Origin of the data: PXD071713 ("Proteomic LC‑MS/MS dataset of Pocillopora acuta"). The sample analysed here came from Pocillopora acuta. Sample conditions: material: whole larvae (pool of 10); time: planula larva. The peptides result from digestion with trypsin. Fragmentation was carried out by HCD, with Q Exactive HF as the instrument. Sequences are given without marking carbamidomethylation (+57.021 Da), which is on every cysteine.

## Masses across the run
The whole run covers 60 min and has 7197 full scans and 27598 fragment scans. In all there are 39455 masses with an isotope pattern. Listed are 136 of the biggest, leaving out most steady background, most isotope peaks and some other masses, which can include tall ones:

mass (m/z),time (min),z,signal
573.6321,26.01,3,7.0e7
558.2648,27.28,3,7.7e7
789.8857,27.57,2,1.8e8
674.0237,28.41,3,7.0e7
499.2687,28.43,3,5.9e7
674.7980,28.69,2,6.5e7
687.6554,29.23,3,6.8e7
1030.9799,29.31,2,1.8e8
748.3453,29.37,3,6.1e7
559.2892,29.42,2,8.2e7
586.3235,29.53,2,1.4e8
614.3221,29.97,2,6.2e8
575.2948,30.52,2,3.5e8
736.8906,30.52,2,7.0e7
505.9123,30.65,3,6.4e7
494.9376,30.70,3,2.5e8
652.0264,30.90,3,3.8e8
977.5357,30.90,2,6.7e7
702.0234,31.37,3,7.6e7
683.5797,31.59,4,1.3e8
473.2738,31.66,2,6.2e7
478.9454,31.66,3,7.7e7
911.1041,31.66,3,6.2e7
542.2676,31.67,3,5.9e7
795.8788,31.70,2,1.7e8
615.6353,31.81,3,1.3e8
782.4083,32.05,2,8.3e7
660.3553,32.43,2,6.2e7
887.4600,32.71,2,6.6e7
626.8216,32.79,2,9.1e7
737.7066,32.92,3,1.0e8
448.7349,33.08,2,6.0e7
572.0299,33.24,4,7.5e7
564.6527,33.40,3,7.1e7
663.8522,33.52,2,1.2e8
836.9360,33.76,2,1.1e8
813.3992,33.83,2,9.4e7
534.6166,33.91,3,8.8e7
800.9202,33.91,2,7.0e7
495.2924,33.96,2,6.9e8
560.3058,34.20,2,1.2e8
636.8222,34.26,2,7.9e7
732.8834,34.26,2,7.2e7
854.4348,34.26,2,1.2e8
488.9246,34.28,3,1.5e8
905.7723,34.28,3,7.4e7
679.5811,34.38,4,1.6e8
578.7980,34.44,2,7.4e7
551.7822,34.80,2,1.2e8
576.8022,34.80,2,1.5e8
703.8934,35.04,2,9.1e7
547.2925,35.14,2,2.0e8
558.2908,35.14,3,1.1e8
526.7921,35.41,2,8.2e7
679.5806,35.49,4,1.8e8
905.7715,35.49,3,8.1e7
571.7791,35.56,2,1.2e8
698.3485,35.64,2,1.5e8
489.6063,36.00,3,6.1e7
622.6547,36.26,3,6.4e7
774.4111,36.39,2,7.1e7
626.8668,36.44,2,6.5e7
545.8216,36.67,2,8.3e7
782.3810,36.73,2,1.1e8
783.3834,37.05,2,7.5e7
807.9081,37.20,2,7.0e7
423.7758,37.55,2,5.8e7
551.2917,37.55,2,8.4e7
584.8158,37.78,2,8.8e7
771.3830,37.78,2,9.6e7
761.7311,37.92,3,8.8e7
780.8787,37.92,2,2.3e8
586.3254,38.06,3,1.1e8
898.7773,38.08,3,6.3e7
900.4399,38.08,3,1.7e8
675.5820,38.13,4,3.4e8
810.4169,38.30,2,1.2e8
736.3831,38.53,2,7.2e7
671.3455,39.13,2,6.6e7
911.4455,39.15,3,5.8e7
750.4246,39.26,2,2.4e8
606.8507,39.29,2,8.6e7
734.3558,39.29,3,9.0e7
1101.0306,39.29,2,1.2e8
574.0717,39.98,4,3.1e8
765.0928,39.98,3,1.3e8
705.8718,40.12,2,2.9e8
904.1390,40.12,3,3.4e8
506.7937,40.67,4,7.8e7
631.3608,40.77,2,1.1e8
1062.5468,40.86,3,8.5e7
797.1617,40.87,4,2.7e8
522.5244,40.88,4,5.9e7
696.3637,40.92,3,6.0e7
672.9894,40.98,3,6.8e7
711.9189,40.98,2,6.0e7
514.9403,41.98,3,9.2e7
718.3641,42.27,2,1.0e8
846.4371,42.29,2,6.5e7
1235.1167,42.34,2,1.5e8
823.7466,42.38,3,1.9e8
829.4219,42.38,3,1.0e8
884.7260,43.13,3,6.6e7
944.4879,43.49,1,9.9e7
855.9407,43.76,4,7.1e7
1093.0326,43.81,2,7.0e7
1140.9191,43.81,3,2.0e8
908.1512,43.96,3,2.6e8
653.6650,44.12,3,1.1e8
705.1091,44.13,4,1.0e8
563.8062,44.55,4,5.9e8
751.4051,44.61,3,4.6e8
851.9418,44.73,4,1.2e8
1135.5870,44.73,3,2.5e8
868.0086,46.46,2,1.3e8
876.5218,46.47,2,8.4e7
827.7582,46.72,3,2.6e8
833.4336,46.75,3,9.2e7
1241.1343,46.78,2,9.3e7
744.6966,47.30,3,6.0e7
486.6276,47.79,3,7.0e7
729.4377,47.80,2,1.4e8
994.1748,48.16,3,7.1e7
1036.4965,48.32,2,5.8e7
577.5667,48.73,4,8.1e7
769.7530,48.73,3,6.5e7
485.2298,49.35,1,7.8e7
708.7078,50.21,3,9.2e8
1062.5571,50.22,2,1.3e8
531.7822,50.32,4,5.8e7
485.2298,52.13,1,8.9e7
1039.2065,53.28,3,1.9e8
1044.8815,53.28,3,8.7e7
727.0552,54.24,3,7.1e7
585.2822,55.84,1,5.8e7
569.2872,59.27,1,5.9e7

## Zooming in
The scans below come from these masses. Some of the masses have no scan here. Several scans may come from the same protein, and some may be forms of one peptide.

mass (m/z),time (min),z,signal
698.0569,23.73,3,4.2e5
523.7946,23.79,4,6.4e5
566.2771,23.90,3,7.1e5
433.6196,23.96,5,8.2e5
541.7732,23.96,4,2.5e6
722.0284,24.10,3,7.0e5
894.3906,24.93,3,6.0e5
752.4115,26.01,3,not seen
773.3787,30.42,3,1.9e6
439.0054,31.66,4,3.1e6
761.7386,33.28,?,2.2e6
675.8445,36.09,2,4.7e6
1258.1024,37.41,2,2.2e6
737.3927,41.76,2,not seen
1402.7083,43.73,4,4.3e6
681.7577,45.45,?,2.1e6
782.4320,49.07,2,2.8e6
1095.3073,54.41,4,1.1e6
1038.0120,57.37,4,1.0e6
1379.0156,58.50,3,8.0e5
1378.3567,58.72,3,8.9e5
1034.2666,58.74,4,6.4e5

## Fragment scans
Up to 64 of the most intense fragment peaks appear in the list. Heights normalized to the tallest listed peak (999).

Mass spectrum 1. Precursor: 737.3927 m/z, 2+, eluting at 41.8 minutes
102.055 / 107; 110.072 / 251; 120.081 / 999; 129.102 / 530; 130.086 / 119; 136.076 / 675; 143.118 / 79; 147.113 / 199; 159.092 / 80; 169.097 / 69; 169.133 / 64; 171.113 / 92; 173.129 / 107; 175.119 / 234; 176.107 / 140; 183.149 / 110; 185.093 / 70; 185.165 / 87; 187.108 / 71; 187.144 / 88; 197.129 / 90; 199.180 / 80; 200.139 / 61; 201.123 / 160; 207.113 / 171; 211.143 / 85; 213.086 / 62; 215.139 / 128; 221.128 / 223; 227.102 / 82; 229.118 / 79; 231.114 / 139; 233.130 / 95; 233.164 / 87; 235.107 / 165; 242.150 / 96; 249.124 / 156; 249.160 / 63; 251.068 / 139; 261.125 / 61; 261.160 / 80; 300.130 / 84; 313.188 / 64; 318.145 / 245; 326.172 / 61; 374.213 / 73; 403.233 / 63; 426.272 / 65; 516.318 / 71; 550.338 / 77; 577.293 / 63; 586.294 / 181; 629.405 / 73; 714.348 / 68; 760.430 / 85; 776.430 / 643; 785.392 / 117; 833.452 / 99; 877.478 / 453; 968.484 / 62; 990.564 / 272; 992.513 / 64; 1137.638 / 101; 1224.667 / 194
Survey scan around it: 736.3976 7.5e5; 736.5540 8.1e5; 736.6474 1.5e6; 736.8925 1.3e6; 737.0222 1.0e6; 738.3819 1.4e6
Candidate peptides:
* FTSFLTPEVIYR as its M+1 isotope - high, 99%
Assigned peaks: 102.055 -> immonium E, 120.081 -> immonium F, 136.076 -> immonium Y, 175.119 -> y1, 187.144 -> internal LT-CO, 197.129 -> internal LT-H2O, 201.123 -> internal EV-CO, 207.113 -> internal SF-CO, 215.139 -> internal LT, 221.128 -> a2, 227.102 -> internal PE, 229.118 -> internal EV, 231.114 -> b2-H2O, 233.164 -> internal FL-CO, 235.107 -> internal SF, 249.124 -> b2, 261.160 -> internal FL, 318.145 -> b3-H2O, 326.172 -> internal PEV, 550.338 -> y4, 776.430 -> y6, 877.478 -> y7, 990.564 -> y8, 1137.638 -> y9, 1224.667 -> y10

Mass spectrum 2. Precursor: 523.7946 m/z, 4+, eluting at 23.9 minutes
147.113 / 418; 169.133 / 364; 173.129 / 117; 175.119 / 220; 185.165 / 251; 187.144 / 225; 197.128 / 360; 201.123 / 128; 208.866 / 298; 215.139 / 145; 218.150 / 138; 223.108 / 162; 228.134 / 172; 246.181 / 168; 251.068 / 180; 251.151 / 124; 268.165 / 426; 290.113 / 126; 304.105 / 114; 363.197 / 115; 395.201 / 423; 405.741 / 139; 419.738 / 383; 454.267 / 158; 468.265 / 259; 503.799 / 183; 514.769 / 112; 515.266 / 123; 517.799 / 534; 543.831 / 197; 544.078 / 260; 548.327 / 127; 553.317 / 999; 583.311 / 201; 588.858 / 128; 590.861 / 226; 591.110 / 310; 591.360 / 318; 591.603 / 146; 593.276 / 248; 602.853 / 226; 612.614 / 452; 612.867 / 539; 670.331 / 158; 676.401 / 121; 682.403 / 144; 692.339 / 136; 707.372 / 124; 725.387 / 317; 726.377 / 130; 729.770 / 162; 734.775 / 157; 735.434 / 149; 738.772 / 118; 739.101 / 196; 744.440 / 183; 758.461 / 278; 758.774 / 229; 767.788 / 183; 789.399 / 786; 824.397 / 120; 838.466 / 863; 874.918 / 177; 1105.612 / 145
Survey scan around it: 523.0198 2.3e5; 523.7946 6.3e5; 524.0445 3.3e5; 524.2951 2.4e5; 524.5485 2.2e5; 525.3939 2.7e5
Candidate peptides:
* VLHHTHIPVAVVPVKEEST - high, 99%
Assigned peaks: 185.165 -> a2, 268.165 -> internal PVA, 363.197 -> b6²⁺, 395.201 -> y7²⁺, 419.738 -> b7²⁺, 454.267 -> internal PVKE, 468.265 -> b8²⁺, 517.799 -> b9²⁺, 553.317 -> b10²⁺, 583.311 -> internal PVKEE, 593.276 -> y5, 602.853 -> b11²⁺, 692.339 -> y6, 707.372 -> b6-H2O, 725.387 -> b6, 789.399 -> y7, 838.466 -> b7, 1105.612 -> b10

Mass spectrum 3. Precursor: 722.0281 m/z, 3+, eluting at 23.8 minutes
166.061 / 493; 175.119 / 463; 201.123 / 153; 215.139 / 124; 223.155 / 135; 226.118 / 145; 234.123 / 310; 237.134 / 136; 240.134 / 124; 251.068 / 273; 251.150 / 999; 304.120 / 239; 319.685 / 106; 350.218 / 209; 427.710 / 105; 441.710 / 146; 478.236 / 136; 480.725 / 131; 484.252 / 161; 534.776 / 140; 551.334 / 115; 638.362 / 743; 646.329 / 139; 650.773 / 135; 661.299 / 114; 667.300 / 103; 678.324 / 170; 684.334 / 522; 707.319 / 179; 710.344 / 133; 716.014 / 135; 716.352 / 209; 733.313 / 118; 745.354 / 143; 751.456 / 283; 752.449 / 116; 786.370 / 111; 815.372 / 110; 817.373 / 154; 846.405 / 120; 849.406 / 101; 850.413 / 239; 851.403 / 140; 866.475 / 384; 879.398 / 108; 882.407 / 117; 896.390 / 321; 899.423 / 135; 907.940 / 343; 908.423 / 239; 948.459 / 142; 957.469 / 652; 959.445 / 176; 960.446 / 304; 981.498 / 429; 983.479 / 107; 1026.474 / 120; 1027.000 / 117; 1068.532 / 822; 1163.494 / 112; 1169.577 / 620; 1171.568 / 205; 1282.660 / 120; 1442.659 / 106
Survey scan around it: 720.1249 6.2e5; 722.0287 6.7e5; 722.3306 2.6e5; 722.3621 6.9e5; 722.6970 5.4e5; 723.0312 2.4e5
Candidate peptides:
* IHVDKECLTSDDISTFKR - high, 99%
Assigned peaks: 175.119 -> y1, 201.123 -> internal IS, 215.139 -> internal LT, 223.155 -> a2, 237.134 -> internal HV, 251.150 -> b2, 319.685 -> y5²⁺, 350.218 -> b3, 441.710 -> b7²⁺, 534.776 -> y9²⁺, 551.334 -> y4, 638.362 -> y5, 684.334 -> y17³⁺, 707.319 -> b12²⁺, 716.014 -> p-H2O³⁺, 716.352 -> p-NH3³⁺, 751.456 -> y6, 786.370 -> y13²⁺, 850.413 -> y14²⁺, 866.475 -> y7, 882.407 -> b7, 899.423 -> y15-NH3²⁺, 907.940 -> y15²⁺, 948.459 -> y16-H2O²⁺, 957.469 -> y16²⁺, 981.498 -> y8, 1068.532 -> y9, 1169.577 -> y10, 1282.660 -> y11

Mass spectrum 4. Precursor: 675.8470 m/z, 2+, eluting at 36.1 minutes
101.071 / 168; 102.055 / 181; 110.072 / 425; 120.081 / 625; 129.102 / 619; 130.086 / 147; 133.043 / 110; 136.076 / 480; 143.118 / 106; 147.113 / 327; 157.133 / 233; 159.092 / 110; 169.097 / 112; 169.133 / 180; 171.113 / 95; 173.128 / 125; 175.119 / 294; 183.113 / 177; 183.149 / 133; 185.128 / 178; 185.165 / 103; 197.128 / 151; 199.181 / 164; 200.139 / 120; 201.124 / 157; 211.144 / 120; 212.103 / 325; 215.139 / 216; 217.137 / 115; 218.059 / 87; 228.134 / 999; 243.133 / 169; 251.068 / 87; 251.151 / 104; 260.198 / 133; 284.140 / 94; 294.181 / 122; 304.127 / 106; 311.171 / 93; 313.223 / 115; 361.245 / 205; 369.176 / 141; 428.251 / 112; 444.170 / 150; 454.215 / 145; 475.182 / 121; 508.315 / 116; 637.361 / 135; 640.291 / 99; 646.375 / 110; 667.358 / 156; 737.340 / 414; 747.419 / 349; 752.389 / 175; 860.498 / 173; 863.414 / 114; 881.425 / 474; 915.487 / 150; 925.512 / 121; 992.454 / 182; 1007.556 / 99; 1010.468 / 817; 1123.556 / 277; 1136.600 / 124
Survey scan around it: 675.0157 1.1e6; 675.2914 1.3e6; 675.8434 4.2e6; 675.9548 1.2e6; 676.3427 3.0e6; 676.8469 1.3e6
Candidate peptides:
* GGLLEEDEFTLK - fairly high, 90%
Assigned peaks: 102.055 -> immonium E, 120.081 -> immonium F, 129.102 -> y1-H2O, 130.086 -> y1-NH3, 147.113 -> y1, 200.139 -> a3, 228.134 -> b3, 260.198 -> y2, 361.245 -> y3, 508.315 -> y4, 637.361 -> y5, 752.389 -> y6, 863.414 -> y7-H2O, 881.425 -> y7, 992.454 -> y8-H2O, 1010.468 -> y8, 1123.556 -> y9

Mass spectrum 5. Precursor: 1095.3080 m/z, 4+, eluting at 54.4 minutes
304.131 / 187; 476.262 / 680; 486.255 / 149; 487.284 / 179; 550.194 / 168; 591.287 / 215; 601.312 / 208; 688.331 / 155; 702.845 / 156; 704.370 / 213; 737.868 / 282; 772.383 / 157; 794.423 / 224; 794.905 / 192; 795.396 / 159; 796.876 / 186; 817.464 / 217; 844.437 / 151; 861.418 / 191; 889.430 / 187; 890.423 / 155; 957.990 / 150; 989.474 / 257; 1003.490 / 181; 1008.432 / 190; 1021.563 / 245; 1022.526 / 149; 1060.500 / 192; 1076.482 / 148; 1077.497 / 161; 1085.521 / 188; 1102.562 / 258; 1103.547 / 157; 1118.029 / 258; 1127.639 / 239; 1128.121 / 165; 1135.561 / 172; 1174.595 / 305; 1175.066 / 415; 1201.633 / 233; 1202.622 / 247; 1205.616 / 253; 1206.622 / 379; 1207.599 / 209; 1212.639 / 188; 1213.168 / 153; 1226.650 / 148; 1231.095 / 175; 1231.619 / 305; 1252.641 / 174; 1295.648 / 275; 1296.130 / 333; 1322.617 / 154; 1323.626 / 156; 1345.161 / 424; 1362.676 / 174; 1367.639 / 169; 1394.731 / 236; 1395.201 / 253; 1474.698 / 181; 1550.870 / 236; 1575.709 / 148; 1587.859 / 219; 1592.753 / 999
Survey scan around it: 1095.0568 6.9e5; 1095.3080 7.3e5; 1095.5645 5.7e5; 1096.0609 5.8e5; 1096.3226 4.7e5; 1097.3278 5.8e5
Candidate peptides:
* VKQVM[+15.9949]DSGQLVSDALVVELIDDNLGKPECANGFLLDGFPR as its M+3 isotope - medium, 80%
* VKQVM[+15.9949]DSGQLVSDALVVELIDDN[+0.9840]LGKPECANGFLLDGFPR as its M+2 isotope - very low, 10%
Deamidation and a 13C precursor both add about 1 Da.
Assigned peaks (first sequence): 476.262 -> y4, 591.287 -> y5, 601.312 -> b11²⁺, 704.370 -> y6, 737.868 -> b14²⁺, 796.876 -> y14²⁺, 817.464 -> y7, 861.418 -> b8, 889.430 -> y16²⁺, 957.990 -> b18²⁺, 989.474 -> b9, 1021.563 -> y9, 1060.500 -> y19²⁺, 1085.521 -> b10-NH3, 1102.562 -> b10, 1118.029 -> y20²⁺, 1201.633 -> b11, 1206.622 -> y11, 1231.095 -> y22²⁺, 1295.648 -> y23²⁺, 1345.161 -> y24²⁺, 1474.698 -> b14, 1575.709 -> y14-NH3, 1592.753 -> y14

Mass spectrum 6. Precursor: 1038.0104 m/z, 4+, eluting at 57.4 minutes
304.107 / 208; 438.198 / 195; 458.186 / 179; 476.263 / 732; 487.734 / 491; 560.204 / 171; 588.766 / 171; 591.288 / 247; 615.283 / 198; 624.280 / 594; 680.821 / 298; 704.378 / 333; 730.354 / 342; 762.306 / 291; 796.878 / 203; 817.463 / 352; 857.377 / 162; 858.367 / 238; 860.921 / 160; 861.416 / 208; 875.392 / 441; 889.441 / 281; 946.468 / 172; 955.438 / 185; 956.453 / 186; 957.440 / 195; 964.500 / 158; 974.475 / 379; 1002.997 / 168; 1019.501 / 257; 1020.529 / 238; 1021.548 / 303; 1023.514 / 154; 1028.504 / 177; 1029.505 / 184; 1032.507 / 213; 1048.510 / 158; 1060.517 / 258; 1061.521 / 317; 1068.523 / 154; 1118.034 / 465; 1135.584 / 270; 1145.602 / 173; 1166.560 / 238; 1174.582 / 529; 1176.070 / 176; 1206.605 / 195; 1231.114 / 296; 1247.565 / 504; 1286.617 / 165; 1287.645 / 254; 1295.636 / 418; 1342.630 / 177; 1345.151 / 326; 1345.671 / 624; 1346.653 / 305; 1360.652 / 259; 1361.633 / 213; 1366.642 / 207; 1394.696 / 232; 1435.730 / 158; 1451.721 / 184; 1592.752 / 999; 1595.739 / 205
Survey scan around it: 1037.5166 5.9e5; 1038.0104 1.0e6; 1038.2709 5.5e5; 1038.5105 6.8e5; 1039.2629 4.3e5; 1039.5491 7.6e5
Candidate peptides:
* QVM[+15.9949]DSGQLVSDALVVELIDDNLGKPECANGFLLDGFPR as its M+1 isotope - high, 99%
Assigned peaks: 458.186 -> internal IDDN, 476.263 -> y4, 560.204 -> b5-NH3, 591.288 -> y5, 704.378 -> y6, 762.306 -> b7, 796.878 -> y14²⁺, 817.463 -> y7, 857.377 -> b8-H2O, 858.367 -> b8-NH3, 860.921 -> y15²⁺, 861.416 -> y15²⁺ iso1, 875.392 -> b8, 889.441 -> y16²⁺, 946.468 -> a9, 956.453 -> b9-H2O, 957.440 -> b9-NH3, 974.475 -> b9, 1002.997 -> y18²⁺, 1021.548 -> y9, 1060.517 -> y19²⁺, 1118.034 -> y20²⁺, 1135.584 -> y10, 1174.582 -> y21²⁺, 1206.605 -> y11, 1231.114 -> y22²⁺, 1247.565 -> b12, 1286.617 -> y23-H2O²⁺, 1295.636 -> y23²⁺, 1342.630 -> b13-H2O, 1345.151 -> y24²⁺, 1360.652 -> b13, 1366.642 -> y12, 1394.696 -> y25²⁺, 1592.752 -> y14

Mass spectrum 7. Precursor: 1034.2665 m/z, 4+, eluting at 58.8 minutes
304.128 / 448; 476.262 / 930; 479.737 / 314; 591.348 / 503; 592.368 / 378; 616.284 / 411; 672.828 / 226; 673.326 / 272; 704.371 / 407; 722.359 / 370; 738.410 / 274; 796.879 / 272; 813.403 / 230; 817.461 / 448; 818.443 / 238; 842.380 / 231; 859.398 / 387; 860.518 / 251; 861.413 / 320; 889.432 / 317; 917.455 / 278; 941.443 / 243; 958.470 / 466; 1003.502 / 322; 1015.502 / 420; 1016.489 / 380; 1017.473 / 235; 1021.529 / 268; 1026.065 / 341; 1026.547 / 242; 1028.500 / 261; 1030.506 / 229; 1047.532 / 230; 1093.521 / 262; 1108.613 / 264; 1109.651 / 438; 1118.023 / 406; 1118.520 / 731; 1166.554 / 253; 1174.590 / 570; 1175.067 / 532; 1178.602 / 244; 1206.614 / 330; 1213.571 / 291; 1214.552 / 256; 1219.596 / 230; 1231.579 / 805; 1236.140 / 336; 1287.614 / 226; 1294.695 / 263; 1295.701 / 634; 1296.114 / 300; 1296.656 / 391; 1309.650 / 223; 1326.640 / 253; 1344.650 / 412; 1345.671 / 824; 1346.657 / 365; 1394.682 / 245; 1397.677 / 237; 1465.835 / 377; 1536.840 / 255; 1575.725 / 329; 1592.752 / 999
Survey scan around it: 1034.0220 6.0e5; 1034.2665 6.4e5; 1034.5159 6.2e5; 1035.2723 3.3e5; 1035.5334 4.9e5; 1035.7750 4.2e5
Candidate peptides:
* QVMDSGQLVSDALVVELIDDN[+0.9840]LGKPECANGFLLDGFPR as its M+1 isotope - medium, 80%
* QVMDSGQLVSDALVVELIDDNLGKPECANGFLLDGFPR as its M+2 isotope - very low, 10%
Deamidation and a 13C precursor both add about 1 Da.
Assigned peaks (first sequence): 476.262 -> y4, 704.371 -> y6, 796.879 -> y14²⁺, 817.461 -> y7, 842.380 -> b8-NH3, 859.398 -> b8, 889.432 -> y16²⁺, 941.443 -> b9-NH3, 958.470 -> b9, 1003.502 -> y18²⁺, 1021.529 -> y9, 1118.520 -> y20²⁺, 1166.554 -> y21-NH3²⁺, 1175.067 -> y21²⁺, 1206.614 -> y11, 1213.571 -> b12-H2O, 1214.552 -> b12-NH3, 1231.579 -> b12, 1287.614 -> y23-NH3²⁺, 1296.114 -> y23²⁺, 1326.640 -> b13-H2O, 1344.650 -> b13, 1345.671 -> y24²⁺, 1575.725 -> y14-NH3, 1592.752 -> y14

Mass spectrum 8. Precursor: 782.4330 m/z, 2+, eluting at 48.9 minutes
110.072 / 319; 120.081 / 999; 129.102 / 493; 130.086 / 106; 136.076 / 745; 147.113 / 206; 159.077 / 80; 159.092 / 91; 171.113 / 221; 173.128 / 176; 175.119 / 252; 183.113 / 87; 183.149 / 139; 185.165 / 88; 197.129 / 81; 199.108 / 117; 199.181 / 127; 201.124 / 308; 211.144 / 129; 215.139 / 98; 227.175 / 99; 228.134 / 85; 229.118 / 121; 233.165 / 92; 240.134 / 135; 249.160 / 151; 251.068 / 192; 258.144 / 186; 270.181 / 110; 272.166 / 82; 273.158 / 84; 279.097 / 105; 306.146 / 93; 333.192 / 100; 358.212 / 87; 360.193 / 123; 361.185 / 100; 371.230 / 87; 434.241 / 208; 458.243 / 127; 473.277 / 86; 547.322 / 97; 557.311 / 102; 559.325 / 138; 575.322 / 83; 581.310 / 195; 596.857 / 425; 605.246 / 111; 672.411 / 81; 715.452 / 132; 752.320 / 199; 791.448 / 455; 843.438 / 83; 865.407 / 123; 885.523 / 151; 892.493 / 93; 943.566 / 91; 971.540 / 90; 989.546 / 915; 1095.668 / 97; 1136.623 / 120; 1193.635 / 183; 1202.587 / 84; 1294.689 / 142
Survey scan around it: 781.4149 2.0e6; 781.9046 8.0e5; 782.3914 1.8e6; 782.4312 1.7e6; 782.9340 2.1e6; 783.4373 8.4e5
Candidate peptides:
* LGVTGFPTPIFTWK - high, 99%
Assigned peaks: 120.081 -> immonium F, 129.102 -> y1-H2O, 130.086 -> y1-NH3, 147.113 -> y1, 159.092 -> immonium W, 171.113 -> b2, 240.134 -> internal GVT-H2O, 258.144 -> internal GVT, 270.181 -> b3, 306.146 -> internal TGF, 333.192 -> y2, 358.212 -> internal PIF, 371.230 -> b4, 434.241 -> y3, 547.322 -> a6, 557.311 -> b6-H2O, 575.322 -> b6, 581.310 -> y4, 791.448 -> y6, 892.493 -> y7, 971.540 -> y8-H2O, 989.546 -> y8, 1136.623 -> y9, 1193.635 -> y10, 1294.689 -> y11

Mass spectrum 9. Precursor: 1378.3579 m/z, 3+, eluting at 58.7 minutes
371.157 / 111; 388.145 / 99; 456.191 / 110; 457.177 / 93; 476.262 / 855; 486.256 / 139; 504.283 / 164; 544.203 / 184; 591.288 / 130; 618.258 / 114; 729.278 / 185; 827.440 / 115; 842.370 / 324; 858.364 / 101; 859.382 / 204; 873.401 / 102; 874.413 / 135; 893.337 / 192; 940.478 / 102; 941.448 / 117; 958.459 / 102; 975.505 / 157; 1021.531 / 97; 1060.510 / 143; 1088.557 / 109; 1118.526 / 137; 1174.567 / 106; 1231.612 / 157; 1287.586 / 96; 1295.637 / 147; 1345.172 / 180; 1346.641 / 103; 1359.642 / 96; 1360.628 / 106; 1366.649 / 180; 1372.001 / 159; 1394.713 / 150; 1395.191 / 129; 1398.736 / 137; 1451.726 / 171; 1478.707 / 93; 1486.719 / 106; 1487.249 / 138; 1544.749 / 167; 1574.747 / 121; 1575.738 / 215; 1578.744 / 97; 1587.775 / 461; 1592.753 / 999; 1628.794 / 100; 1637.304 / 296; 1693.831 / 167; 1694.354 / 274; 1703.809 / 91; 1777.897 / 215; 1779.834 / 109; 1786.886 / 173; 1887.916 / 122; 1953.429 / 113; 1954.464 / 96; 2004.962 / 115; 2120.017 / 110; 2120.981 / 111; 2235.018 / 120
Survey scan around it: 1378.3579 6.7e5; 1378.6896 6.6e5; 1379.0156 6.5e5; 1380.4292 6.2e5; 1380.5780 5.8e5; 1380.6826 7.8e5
Candidate peptides:
* QVMDSGQLVSDALVVELIDDNLGKPECANGFLLDGFPR as its M+1 isotope - fairly high, 85%
Assigned peaks: 388.145 -> internal DSGQ, 456.191 -> b4-H2O, 457.177 -> b4-NH3, 476.262 -> y4, 544.203 -> b5-NH3, 591.288 -> y5, 618.258 -> b6, 729.278 -> b7-NH3, 842.370 -> b8-NH3, 859.382 -> b8, 941.448 -> b9-NH3, 958.459 -> b9, 1021.531 -> y9, 1060.510 -> y19²⁺, 1174.567 -> y21²⁺, 1295.637 -> y23²⁺, 1345.172 -> y24²⁺, 1366.649 -> y12, 1372.001 -> p-H2O³⁺, 1394.713 -> y25²⁺, 1574.747 -> y14-H2O, 1575.738 -> y14-NH3, 1587.775 -> y29²⁺, 1592.753 -> y14, 1628.794 -> y30-NH3²⁺, 1637.304 -> y30²⁺, 1703.809 -> y15-NH3, 1777.897 -> y16, 2004.962 -> y18, 2120.017 -> y19, 2235.018 -> y20

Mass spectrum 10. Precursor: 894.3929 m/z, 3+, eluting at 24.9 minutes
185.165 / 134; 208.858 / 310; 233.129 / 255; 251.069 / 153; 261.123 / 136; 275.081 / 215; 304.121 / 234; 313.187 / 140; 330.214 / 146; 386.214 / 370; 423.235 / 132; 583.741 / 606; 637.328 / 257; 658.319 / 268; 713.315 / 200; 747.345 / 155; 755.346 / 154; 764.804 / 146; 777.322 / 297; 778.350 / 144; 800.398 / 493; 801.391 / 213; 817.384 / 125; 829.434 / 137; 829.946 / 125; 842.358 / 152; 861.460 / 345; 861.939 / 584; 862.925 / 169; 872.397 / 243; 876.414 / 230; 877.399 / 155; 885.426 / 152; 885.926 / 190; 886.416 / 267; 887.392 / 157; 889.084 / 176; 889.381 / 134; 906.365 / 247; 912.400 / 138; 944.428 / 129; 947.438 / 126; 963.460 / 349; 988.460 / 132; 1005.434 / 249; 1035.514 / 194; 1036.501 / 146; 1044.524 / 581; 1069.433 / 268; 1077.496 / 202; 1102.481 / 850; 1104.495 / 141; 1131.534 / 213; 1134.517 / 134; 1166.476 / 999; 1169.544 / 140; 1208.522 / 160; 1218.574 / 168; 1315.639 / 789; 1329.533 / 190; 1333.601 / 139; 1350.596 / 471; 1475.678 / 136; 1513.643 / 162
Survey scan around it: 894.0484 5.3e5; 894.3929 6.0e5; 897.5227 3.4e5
Candidate peptides:
* VVHSVDYYNGTDYPYEDEM[+15.9949]PNR as its M+2 isotope - fairly high, 90%
Assigned peaks: 386.214 -> y3, 423.235 -> b4, 583.741 -> y9²⁺, 637.328 -> b6, 764.804 -> y12-NH3²⁺, 777.322 -> y6, 800.398 -> b7, 842.358 -> y7-CH4SO, 887.392 -> b15²⁺, 906.365 -> y7, 963.460 -> b8, 1069.433 -> y8, 1077.496 -> b9, 1102.481 -> y9-CH4SO, 1134.517 -> b10, 1166.476 -> y9, 1329.533 -> y10, 1350.596 -> b12, 1513.643 -> b13

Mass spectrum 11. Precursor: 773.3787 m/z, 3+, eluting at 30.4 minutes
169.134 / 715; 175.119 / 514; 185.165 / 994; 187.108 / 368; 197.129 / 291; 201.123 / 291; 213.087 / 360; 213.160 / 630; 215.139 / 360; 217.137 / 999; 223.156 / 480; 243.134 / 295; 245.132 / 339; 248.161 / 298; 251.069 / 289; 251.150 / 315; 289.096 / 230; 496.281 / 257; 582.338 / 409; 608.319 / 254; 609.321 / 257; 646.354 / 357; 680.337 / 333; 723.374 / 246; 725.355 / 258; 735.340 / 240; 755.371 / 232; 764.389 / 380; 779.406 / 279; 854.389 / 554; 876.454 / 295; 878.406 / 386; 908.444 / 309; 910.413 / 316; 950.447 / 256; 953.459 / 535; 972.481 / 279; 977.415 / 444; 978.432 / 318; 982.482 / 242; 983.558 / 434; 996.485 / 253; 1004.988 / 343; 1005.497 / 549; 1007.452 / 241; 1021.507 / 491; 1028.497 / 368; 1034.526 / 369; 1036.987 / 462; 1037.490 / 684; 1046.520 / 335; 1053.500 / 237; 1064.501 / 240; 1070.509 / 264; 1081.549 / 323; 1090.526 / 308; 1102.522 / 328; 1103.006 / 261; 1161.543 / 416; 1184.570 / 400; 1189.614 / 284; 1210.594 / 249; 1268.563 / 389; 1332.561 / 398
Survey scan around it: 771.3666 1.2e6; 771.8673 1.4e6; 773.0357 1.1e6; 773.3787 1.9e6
Candidate peptides:
* IMEETM[+15.9949]KEVEKVENDFTTK as its M+1 isotope - fairly high, 90%
Assigned peaks: 217.137 -> a2, 245.132 -> b2, 248.161 -> y2, 496.281 -> y4, 725.355 -> y6, 735.340 -> y18³⁺, 854.389 -> y7, 953.459 -> y8, 972.481 -> y16²⁺, 1004.988 -> y17-CH4SO²⁺, 1005.497 -> y17-CH4SO²⁺ iso1, 1036.987 -> y17²⁺, 1037.490 -> y17²⁺ iso1, 1070.509 -> y18-CH4SO²⁺, 1081.549 -> y9, 1102.522 -> y18²⁺, 1210.594 -> y10

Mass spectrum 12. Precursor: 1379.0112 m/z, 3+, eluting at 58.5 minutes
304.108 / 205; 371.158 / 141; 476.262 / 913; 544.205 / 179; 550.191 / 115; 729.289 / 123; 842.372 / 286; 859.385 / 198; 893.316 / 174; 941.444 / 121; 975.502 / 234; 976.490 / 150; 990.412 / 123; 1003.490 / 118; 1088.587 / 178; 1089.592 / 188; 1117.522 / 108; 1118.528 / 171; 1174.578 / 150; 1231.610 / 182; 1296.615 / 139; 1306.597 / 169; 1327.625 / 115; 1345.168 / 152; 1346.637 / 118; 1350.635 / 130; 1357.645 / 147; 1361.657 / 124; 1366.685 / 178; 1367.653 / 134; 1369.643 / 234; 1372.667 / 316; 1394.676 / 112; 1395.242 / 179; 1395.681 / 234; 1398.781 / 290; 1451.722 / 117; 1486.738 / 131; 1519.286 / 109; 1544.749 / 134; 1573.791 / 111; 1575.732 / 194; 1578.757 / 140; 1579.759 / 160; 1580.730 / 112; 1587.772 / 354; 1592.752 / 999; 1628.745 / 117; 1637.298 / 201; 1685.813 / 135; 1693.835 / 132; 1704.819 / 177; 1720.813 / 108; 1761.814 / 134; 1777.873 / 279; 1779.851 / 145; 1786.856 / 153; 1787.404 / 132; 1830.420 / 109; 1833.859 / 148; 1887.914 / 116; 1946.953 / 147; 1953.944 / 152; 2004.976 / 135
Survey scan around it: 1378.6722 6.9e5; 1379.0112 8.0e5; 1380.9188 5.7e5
Candidate peptides:
* QVMDSGQLVSDALVVELIDDNLGKPECANGFLLDGFPR as its M+3 isotope - low, 40%
* QVMDSGQ[+0.9840]LVSDALVVELIDDNLGKPECANGFLLDGFPR as its M+2 isotope - low, 40%
Deamidation and a 13C precursor both add about 1 Da.
Assigned peaks (first sequence): 476.262 -> y4, 544.205 -> b5-NH3, 729.289 -> b7-NH3, 842.372 -> b8-NH3, 859.385 -> b8, 941.444 -> b9-NH3, 1118.528 -> y10-NH3, 1174.578 -> y21²⁺, 1327.625 -> b13-NH3, 1345.168 -> y24²⁺, 1394.676 -> y25²⁺, 1486.738 -> y27²⁺, 1575.732 -> y14-NH3, 1578.757 -> y29-H2O²⁺, 1587.772 -> y29²⁺, 1592.752 -> y14, 1637.298 -> y30²⁺, 1693.835 -> y31²⁺, 1720.813 -> y15, 1777.873 -> y16, 2004.976 -> y18

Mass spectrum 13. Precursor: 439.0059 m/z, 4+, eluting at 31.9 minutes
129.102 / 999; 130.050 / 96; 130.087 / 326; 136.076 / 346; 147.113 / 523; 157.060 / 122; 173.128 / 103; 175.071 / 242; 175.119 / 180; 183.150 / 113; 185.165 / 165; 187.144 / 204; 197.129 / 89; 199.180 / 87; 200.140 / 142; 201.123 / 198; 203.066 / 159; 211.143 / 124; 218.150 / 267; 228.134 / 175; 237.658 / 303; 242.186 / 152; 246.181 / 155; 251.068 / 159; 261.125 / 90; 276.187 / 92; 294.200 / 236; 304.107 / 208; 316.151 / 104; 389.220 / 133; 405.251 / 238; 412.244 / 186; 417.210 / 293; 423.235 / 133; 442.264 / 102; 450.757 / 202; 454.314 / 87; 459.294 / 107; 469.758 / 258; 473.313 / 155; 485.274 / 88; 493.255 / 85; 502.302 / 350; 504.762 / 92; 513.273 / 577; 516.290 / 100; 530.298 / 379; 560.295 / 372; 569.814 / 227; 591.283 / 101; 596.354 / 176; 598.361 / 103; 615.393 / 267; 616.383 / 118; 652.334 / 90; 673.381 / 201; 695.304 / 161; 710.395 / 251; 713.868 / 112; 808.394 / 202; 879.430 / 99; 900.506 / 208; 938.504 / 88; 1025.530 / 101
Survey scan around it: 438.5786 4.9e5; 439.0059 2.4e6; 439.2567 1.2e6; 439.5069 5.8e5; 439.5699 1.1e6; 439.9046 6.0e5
Candidate peptides:
* LKYPLLSDLNHQIAK - high, 99%
Assigned peaks: 129.102 -> y1-H2O, 130.087 -> y1-NH3, 136.076 -> immonium Y, 147.113 -> y1, 200.140 -> y2-H2O, 201.123 -> y2-NH3, 218.150 -> y2, 242.186 -> b2, 316.151 -> internal LSD, 389.220 -> internal KYP, 405.251 -> b3, 412.244 -> y7²⁺, 442.264 -> y4-NH3, 459.294 -> y4, 469.758 -> y8²⁺, 485.274 -> b4-NH3, 493.255 -> internal LNHQ, 502.302 -> b4, 504.762 -> y9-NH3²⁺, 513.273 -> y9²⁺, 569.814 -> y10²⁺, 596.354 -> y5, 598.361 -> b5-NH3, 615.393 -> b5, 710.395 -> y6, 938.504 -> y8, 1025.530 -> y9
Probably co-isolated: DSTINLIHTFR/3 at m/z 439.57, with 175.119 -> y1, 203.066 -> b2, 423.235 -> y3, 560.295 -> y4, 673.381 -> y5, 900.506 -> y7

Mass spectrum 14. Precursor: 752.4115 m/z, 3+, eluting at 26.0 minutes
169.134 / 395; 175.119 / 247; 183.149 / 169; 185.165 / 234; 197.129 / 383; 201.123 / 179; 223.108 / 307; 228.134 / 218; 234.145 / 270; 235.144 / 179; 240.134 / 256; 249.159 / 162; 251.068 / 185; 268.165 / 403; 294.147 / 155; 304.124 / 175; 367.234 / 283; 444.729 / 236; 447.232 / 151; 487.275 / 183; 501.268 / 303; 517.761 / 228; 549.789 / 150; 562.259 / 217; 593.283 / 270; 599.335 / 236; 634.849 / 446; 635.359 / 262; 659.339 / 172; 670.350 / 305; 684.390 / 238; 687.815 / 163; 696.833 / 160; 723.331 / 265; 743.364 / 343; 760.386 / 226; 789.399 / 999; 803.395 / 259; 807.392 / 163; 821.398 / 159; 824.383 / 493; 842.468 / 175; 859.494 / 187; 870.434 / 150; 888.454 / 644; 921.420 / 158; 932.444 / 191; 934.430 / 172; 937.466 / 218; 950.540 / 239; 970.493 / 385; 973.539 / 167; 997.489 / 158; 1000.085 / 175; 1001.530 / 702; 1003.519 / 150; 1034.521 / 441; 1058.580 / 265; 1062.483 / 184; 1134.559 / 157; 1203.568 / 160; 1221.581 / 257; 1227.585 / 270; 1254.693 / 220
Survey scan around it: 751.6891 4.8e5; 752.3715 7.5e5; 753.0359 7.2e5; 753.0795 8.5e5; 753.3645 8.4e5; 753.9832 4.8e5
Relative to scan 2, the neutral mass is about 163.06 Da heavier. The peaks in common include that scan's y5 and y7. Shifted by that mass, divided by the ion's charge: that scan's b6 to 888.454 (b7 here), b6²⁺ to 444.729 (b7²⁺ here), b7 to 1001.530 (b8 here), b7²⁺ to 501.268 (b8²⁺ here), b8²⁺ to 549.789 (b9²⁺ here).
Candidate peptides:
* YVLHHTHIPVAVVPVKEEST - fairly high, 90%
Assigned peaks: 235.144 -> a2, 268.165 -> internal PVA, 367.234 -> internal PVAV, 444.729 -> b7²⁺, 501.268 -> b8²⁺, 549.789 -> b9²⁺, 593.283 -> y5, 599.335 -> b10²⁺, 634.849 -> b11²⁺, 684.390 -> b12²⁺, 789.399 -> y7, 870.434 -> b7-H2O, 888.454 -> b7, 970.493 -> y9-NH3, 973.539 -> a8, 1001.530 -> b8, 1058.580 -> y10, 1254.693 -> y12

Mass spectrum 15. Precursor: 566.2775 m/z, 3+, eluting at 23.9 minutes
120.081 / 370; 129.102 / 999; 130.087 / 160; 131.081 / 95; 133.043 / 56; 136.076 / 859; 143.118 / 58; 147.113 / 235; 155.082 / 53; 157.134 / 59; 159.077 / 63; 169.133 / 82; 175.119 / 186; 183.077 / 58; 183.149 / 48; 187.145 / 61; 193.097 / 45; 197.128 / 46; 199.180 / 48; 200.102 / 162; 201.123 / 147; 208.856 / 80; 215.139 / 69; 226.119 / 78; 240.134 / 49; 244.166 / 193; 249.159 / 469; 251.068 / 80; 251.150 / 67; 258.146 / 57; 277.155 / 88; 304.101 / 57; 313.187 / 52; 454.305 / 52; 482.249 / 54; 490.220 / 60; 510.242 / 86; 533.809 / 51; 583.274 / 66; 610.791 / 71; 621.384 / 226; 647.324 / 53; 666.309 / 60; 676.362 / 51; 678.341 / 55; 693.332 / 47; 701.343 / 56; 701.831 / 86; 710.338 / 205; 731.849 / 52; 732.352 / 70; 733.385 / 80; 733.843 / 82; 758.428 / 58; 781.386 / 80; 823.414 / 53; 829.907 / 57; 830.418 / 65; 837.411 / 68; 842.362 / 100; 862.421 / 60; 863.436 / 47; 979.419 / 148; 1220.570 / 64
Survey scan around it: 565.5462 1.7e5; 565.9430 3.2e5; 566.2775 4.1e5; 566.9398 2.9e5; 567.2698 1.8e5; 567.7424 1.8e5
Candidate peptides:
* YIAQLQHCVGSYEK as its M+1 isotope - fairly high, 90%
Assigned peaks: 129.102 -> y1-H2O, 130.087 -> y1-NH3, 133.043 -> immonium C(cam), 136.076 -> immonium Y, 147.113 -> y1, 249.159 -> a2, 258.146 -> y2-H2O, 277.155 -> b2, 313.187 -> internal IAQ, 490.220 -> y8²⁺, 583.274 -> y5, 610.791 -> y10²⁺, 666.309 -> y11-NH3²⁺, 701.343 -> y12-H2O²⁺, 701.831 -> b12-H2O²⁺, 710.338 -> y12²⁺, 842.362 -> y7, 979.419 -> y8, 1220.570 -> y10

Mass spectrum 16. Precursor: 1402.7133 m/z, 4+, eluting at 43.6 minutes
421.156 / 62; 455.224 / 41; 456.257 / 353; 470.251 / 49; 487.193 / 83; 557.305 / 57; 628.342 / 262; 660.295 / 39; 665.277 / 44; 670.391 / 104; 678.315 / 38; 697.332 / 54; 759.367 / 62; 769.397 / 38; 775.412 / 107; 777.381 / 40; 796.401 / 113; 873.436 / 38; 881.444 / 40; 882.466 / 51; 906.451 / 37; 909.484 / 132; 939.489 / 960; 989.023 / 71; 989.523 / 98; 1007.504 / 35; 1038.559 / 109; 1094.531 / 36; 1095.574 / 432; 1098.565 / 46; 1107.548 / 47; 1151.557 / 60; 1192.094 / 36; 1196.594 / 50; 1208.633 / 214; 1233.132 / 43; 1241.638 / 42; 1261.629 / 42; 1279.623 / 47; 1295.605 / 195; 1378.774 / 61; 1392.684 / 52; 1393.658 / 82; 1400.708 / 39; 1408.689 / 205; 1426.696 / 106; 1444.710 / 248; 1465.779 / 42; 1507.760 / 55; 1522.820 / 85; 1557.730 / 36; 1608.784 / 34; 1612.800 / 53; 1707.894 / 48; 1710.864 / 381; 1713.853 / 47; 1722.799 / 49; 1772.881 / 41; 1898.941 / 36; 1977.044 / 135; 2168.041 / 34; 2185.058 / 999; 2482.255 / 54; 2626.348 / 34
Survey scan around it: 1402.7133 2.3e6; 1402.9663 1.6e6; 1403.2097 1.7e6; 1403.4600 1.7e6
Candidate peptides: not identified

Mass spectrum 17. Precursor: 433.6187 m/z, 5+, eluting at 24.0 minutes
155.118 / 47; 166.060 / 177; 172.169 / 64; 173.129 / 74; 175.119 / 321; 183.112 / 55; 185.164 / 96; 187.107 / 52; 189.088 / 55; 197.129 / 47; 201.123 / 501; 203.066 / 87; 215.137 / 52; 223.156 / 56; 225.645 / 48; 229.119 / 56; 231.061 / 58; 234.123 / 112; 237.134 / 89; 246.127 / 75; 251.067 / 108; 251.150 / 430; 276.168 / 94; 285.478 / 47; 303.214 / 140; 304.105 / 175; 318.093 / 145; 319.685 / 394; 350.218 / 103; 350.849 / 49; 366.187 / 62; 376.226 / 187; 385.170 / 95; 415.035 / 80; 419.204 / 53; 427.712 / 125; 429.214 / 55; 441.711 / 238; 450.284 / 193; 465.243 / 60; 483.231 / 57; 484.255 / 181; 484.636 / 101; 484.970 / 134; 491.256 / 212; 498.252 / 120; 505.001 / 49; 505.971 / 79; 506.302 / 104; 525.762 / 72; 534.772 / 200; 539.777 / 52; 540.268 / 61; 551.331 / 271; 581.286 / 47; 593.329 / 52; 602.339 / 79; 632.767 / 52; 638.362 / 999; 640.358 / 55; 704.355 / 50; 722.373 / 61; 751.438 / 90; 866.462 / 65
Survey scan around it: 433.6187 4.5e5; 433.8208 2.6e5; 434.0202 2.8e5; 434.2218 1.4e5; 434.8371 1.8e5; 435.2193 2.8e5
The same neutral mass as scan 3, at another charge and at about the same time. Shared peaks include scan 3's b7²⁺, y1, y4, y5, y5²⁺, y6, y7 and y9²⁺.
Candidate peptides:
* IHVDKECLTSDDISTFKR - high, 99%
Assigned peaks: 173.129 -> internal IS-CO, 175.119 -> y1, 183.112 -> internal IS-H2O, 189.088 -> internal TS, 197.129 -> internal LT-H2O, 201.123 -> internal IS, 203.066 -> internal SD, 215.137 -> internal LT, 223.156 -> a2, 225.645 -> y3²⁺, 229.119 -> internal DI, 231.061 -> internal DD, 237.134 -> internal HV, 251.150 -> b2, 276.168 -> y4²⁺, 303.214 -> y2, 318.093 -> internal SDD, 319.685 -> y5²⁺, 350.218 -> b3, 366.187 -> b9³⁺, 376.226 -> y6²⁺, 441.711 -> b7²⁺, 450.284 -> y3, 465.243 -> b4, 491.256 -> y8²⁺, 498.252 -> b8²⁺, 525.762 -> y9-H2O²⁺, 534.772 -> y9²⁺, 539.777 -> b9-H2O²⁺, 540.268 -> b9-NH3²⁺, 551.331 -> y4, 638.362 -> y5, 722.373 -> b6, 751.438 -> y6, 866.462 -> y7

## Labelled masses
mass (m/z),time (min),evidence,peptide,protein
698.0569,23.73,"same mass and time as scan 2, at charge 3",VLHHTHIPVAVVPVKEEST,UspA domain-containing protein (A0A3M6UP07)
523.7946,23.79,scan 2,VLHHTHIPVAVVPVKEEST,UspA domain-containing protein (A0A3M6UP07)
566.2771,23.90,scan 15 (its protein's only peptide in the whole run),YIAQLQHCVGSYEK as its M+1 isotope,Prolyl endopeptidase (A0A3M6T7J0) (rests on one peptide)
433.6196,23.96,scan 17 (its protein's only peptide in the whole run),IHVDKECLTSDDISTFKR,MACPF domain-containing protein (A0AAU9W1B8) (rests on one peptide)
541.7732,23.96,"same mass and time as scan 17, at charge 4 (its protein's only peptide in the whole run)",IHVDKECLTSDDISTFKR,MACPF domain-containing protein (A0AAU9W1B8) (rests on one peptide)
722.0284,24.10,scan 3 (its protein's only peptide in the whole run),IHVDKECLTSDDISTFKR,MACPF domain-containing protein (A0AAU9W1B8) (rests on one peptide)
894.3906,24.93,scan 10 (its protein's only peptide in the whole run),VVHSVDYYNGTDYPYEDEM[+15.9949]PNR as its M+2 isotope,Serrate RNA effector molecule homolog (A0AAU9XQW3) (rests on one peptide)
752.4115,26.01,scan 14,YVLHHTHIPVAVVPVKEEST,UspA domain-containing protein (A0A3M6UP07)
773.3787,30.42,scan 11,IMEETM[+15.9949]KEVEKVENDFTTK as its M+1 isotope,UspA domain-containing protein (A0A3M6UP07)
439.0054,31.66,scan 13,LKYPLLSDLNHQIAK,thioredoxin-dependent peroxiredoxin (A0AAU9W5N1)
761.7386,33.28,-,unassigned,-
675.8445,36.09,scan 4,GGLLEEDEFTLK,Uncharacterized protein (A0AAU9WN53)
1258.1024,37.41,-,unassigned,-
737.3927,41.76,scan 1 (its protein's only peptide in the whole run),FTSFLTPEVIYR as its M+1 isotope,Prolyl endopeptidase (A0A3M6T7J0) (rests on one peptide)
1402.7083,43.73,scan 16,unassigned,-
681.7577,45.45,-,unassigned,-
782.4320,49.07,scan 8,LGVTGFPTPIFTWK,Uncharacterized protein (A0AAU9WN53)
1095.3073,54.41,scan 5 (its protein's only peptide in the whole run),VKQVM[+15.9949]DSGQLVSDALVVELIDDNLGKPECANGFLLDGFPR as its M+3 isotope (uncertain),Adenylate kinase (A0A3M6TCQ4) (rests on one peptide)
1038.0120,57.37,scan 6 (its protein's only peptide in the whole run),QVM[+15.9949]DSGQLVSDALVVELIDDNLGKPECANGFLLDGFPR as its M+1 isotope,Adenylate kinase (A0A3M6TCQ4) (rests on one peptide)
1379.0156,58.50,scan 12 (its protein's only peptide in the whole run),QVMDSGQLVSDALVVELIDDNLGKPECANGFLLDGFPR as its M+3 isotope (only a guess),"Adenylate kinase (A0A3M6TCQ4), if the peptide is right (rests on one peptide)"
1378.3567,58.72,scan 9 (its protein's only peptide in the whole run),QVMDSGQLVSDALVVELIDDNLGKPECANGFLLDGFPR as its M+1 isotope,Adenylate kinase (A0A3M6TCQ4) (rests on one peptide)
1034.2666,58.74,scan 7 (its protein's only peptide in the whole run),QVMDSGQLVSDALVVELIDDN[+0.9840]LGKPECANGFLLDGFPR as its M+1 isotope (uncertain),Adenylate kinase (A0A3M6TCQ4) (rests on one peptide)

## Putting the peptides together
- Scans 1 and 15: 2 peptides of Prolyl endopeptidase (pdam_00025183, A0A3M6T7J0, Pocillopora damicornis). These scans cover residues 327-338 and 542-555 of its 601 residues.
- Scans 2, 11 and 14: 3 peptides of UspA domain-containing protein (pdam_00022200, A0A3M6UP07, Pocillopora damicornis). These scans cover residues 65-83 and 137-156 of its 156 residues.
- Scans 4 and 8: 2 peptides of Uncharacterized protein (PMEA_00008411, A0AAU9WN53, Pocillopora meandrina). These scans cover residues 131-144 and 587-598 of its 700 residues.
- Scans 5, 6, 7 and 9: 2 peptides of Adenylate kinase (pdam_00022864, A0A3M6TCQ4, Pocillopora damicornis). These scans cover residues 88-127 of its 262 residues. Scan 12 may belong here too.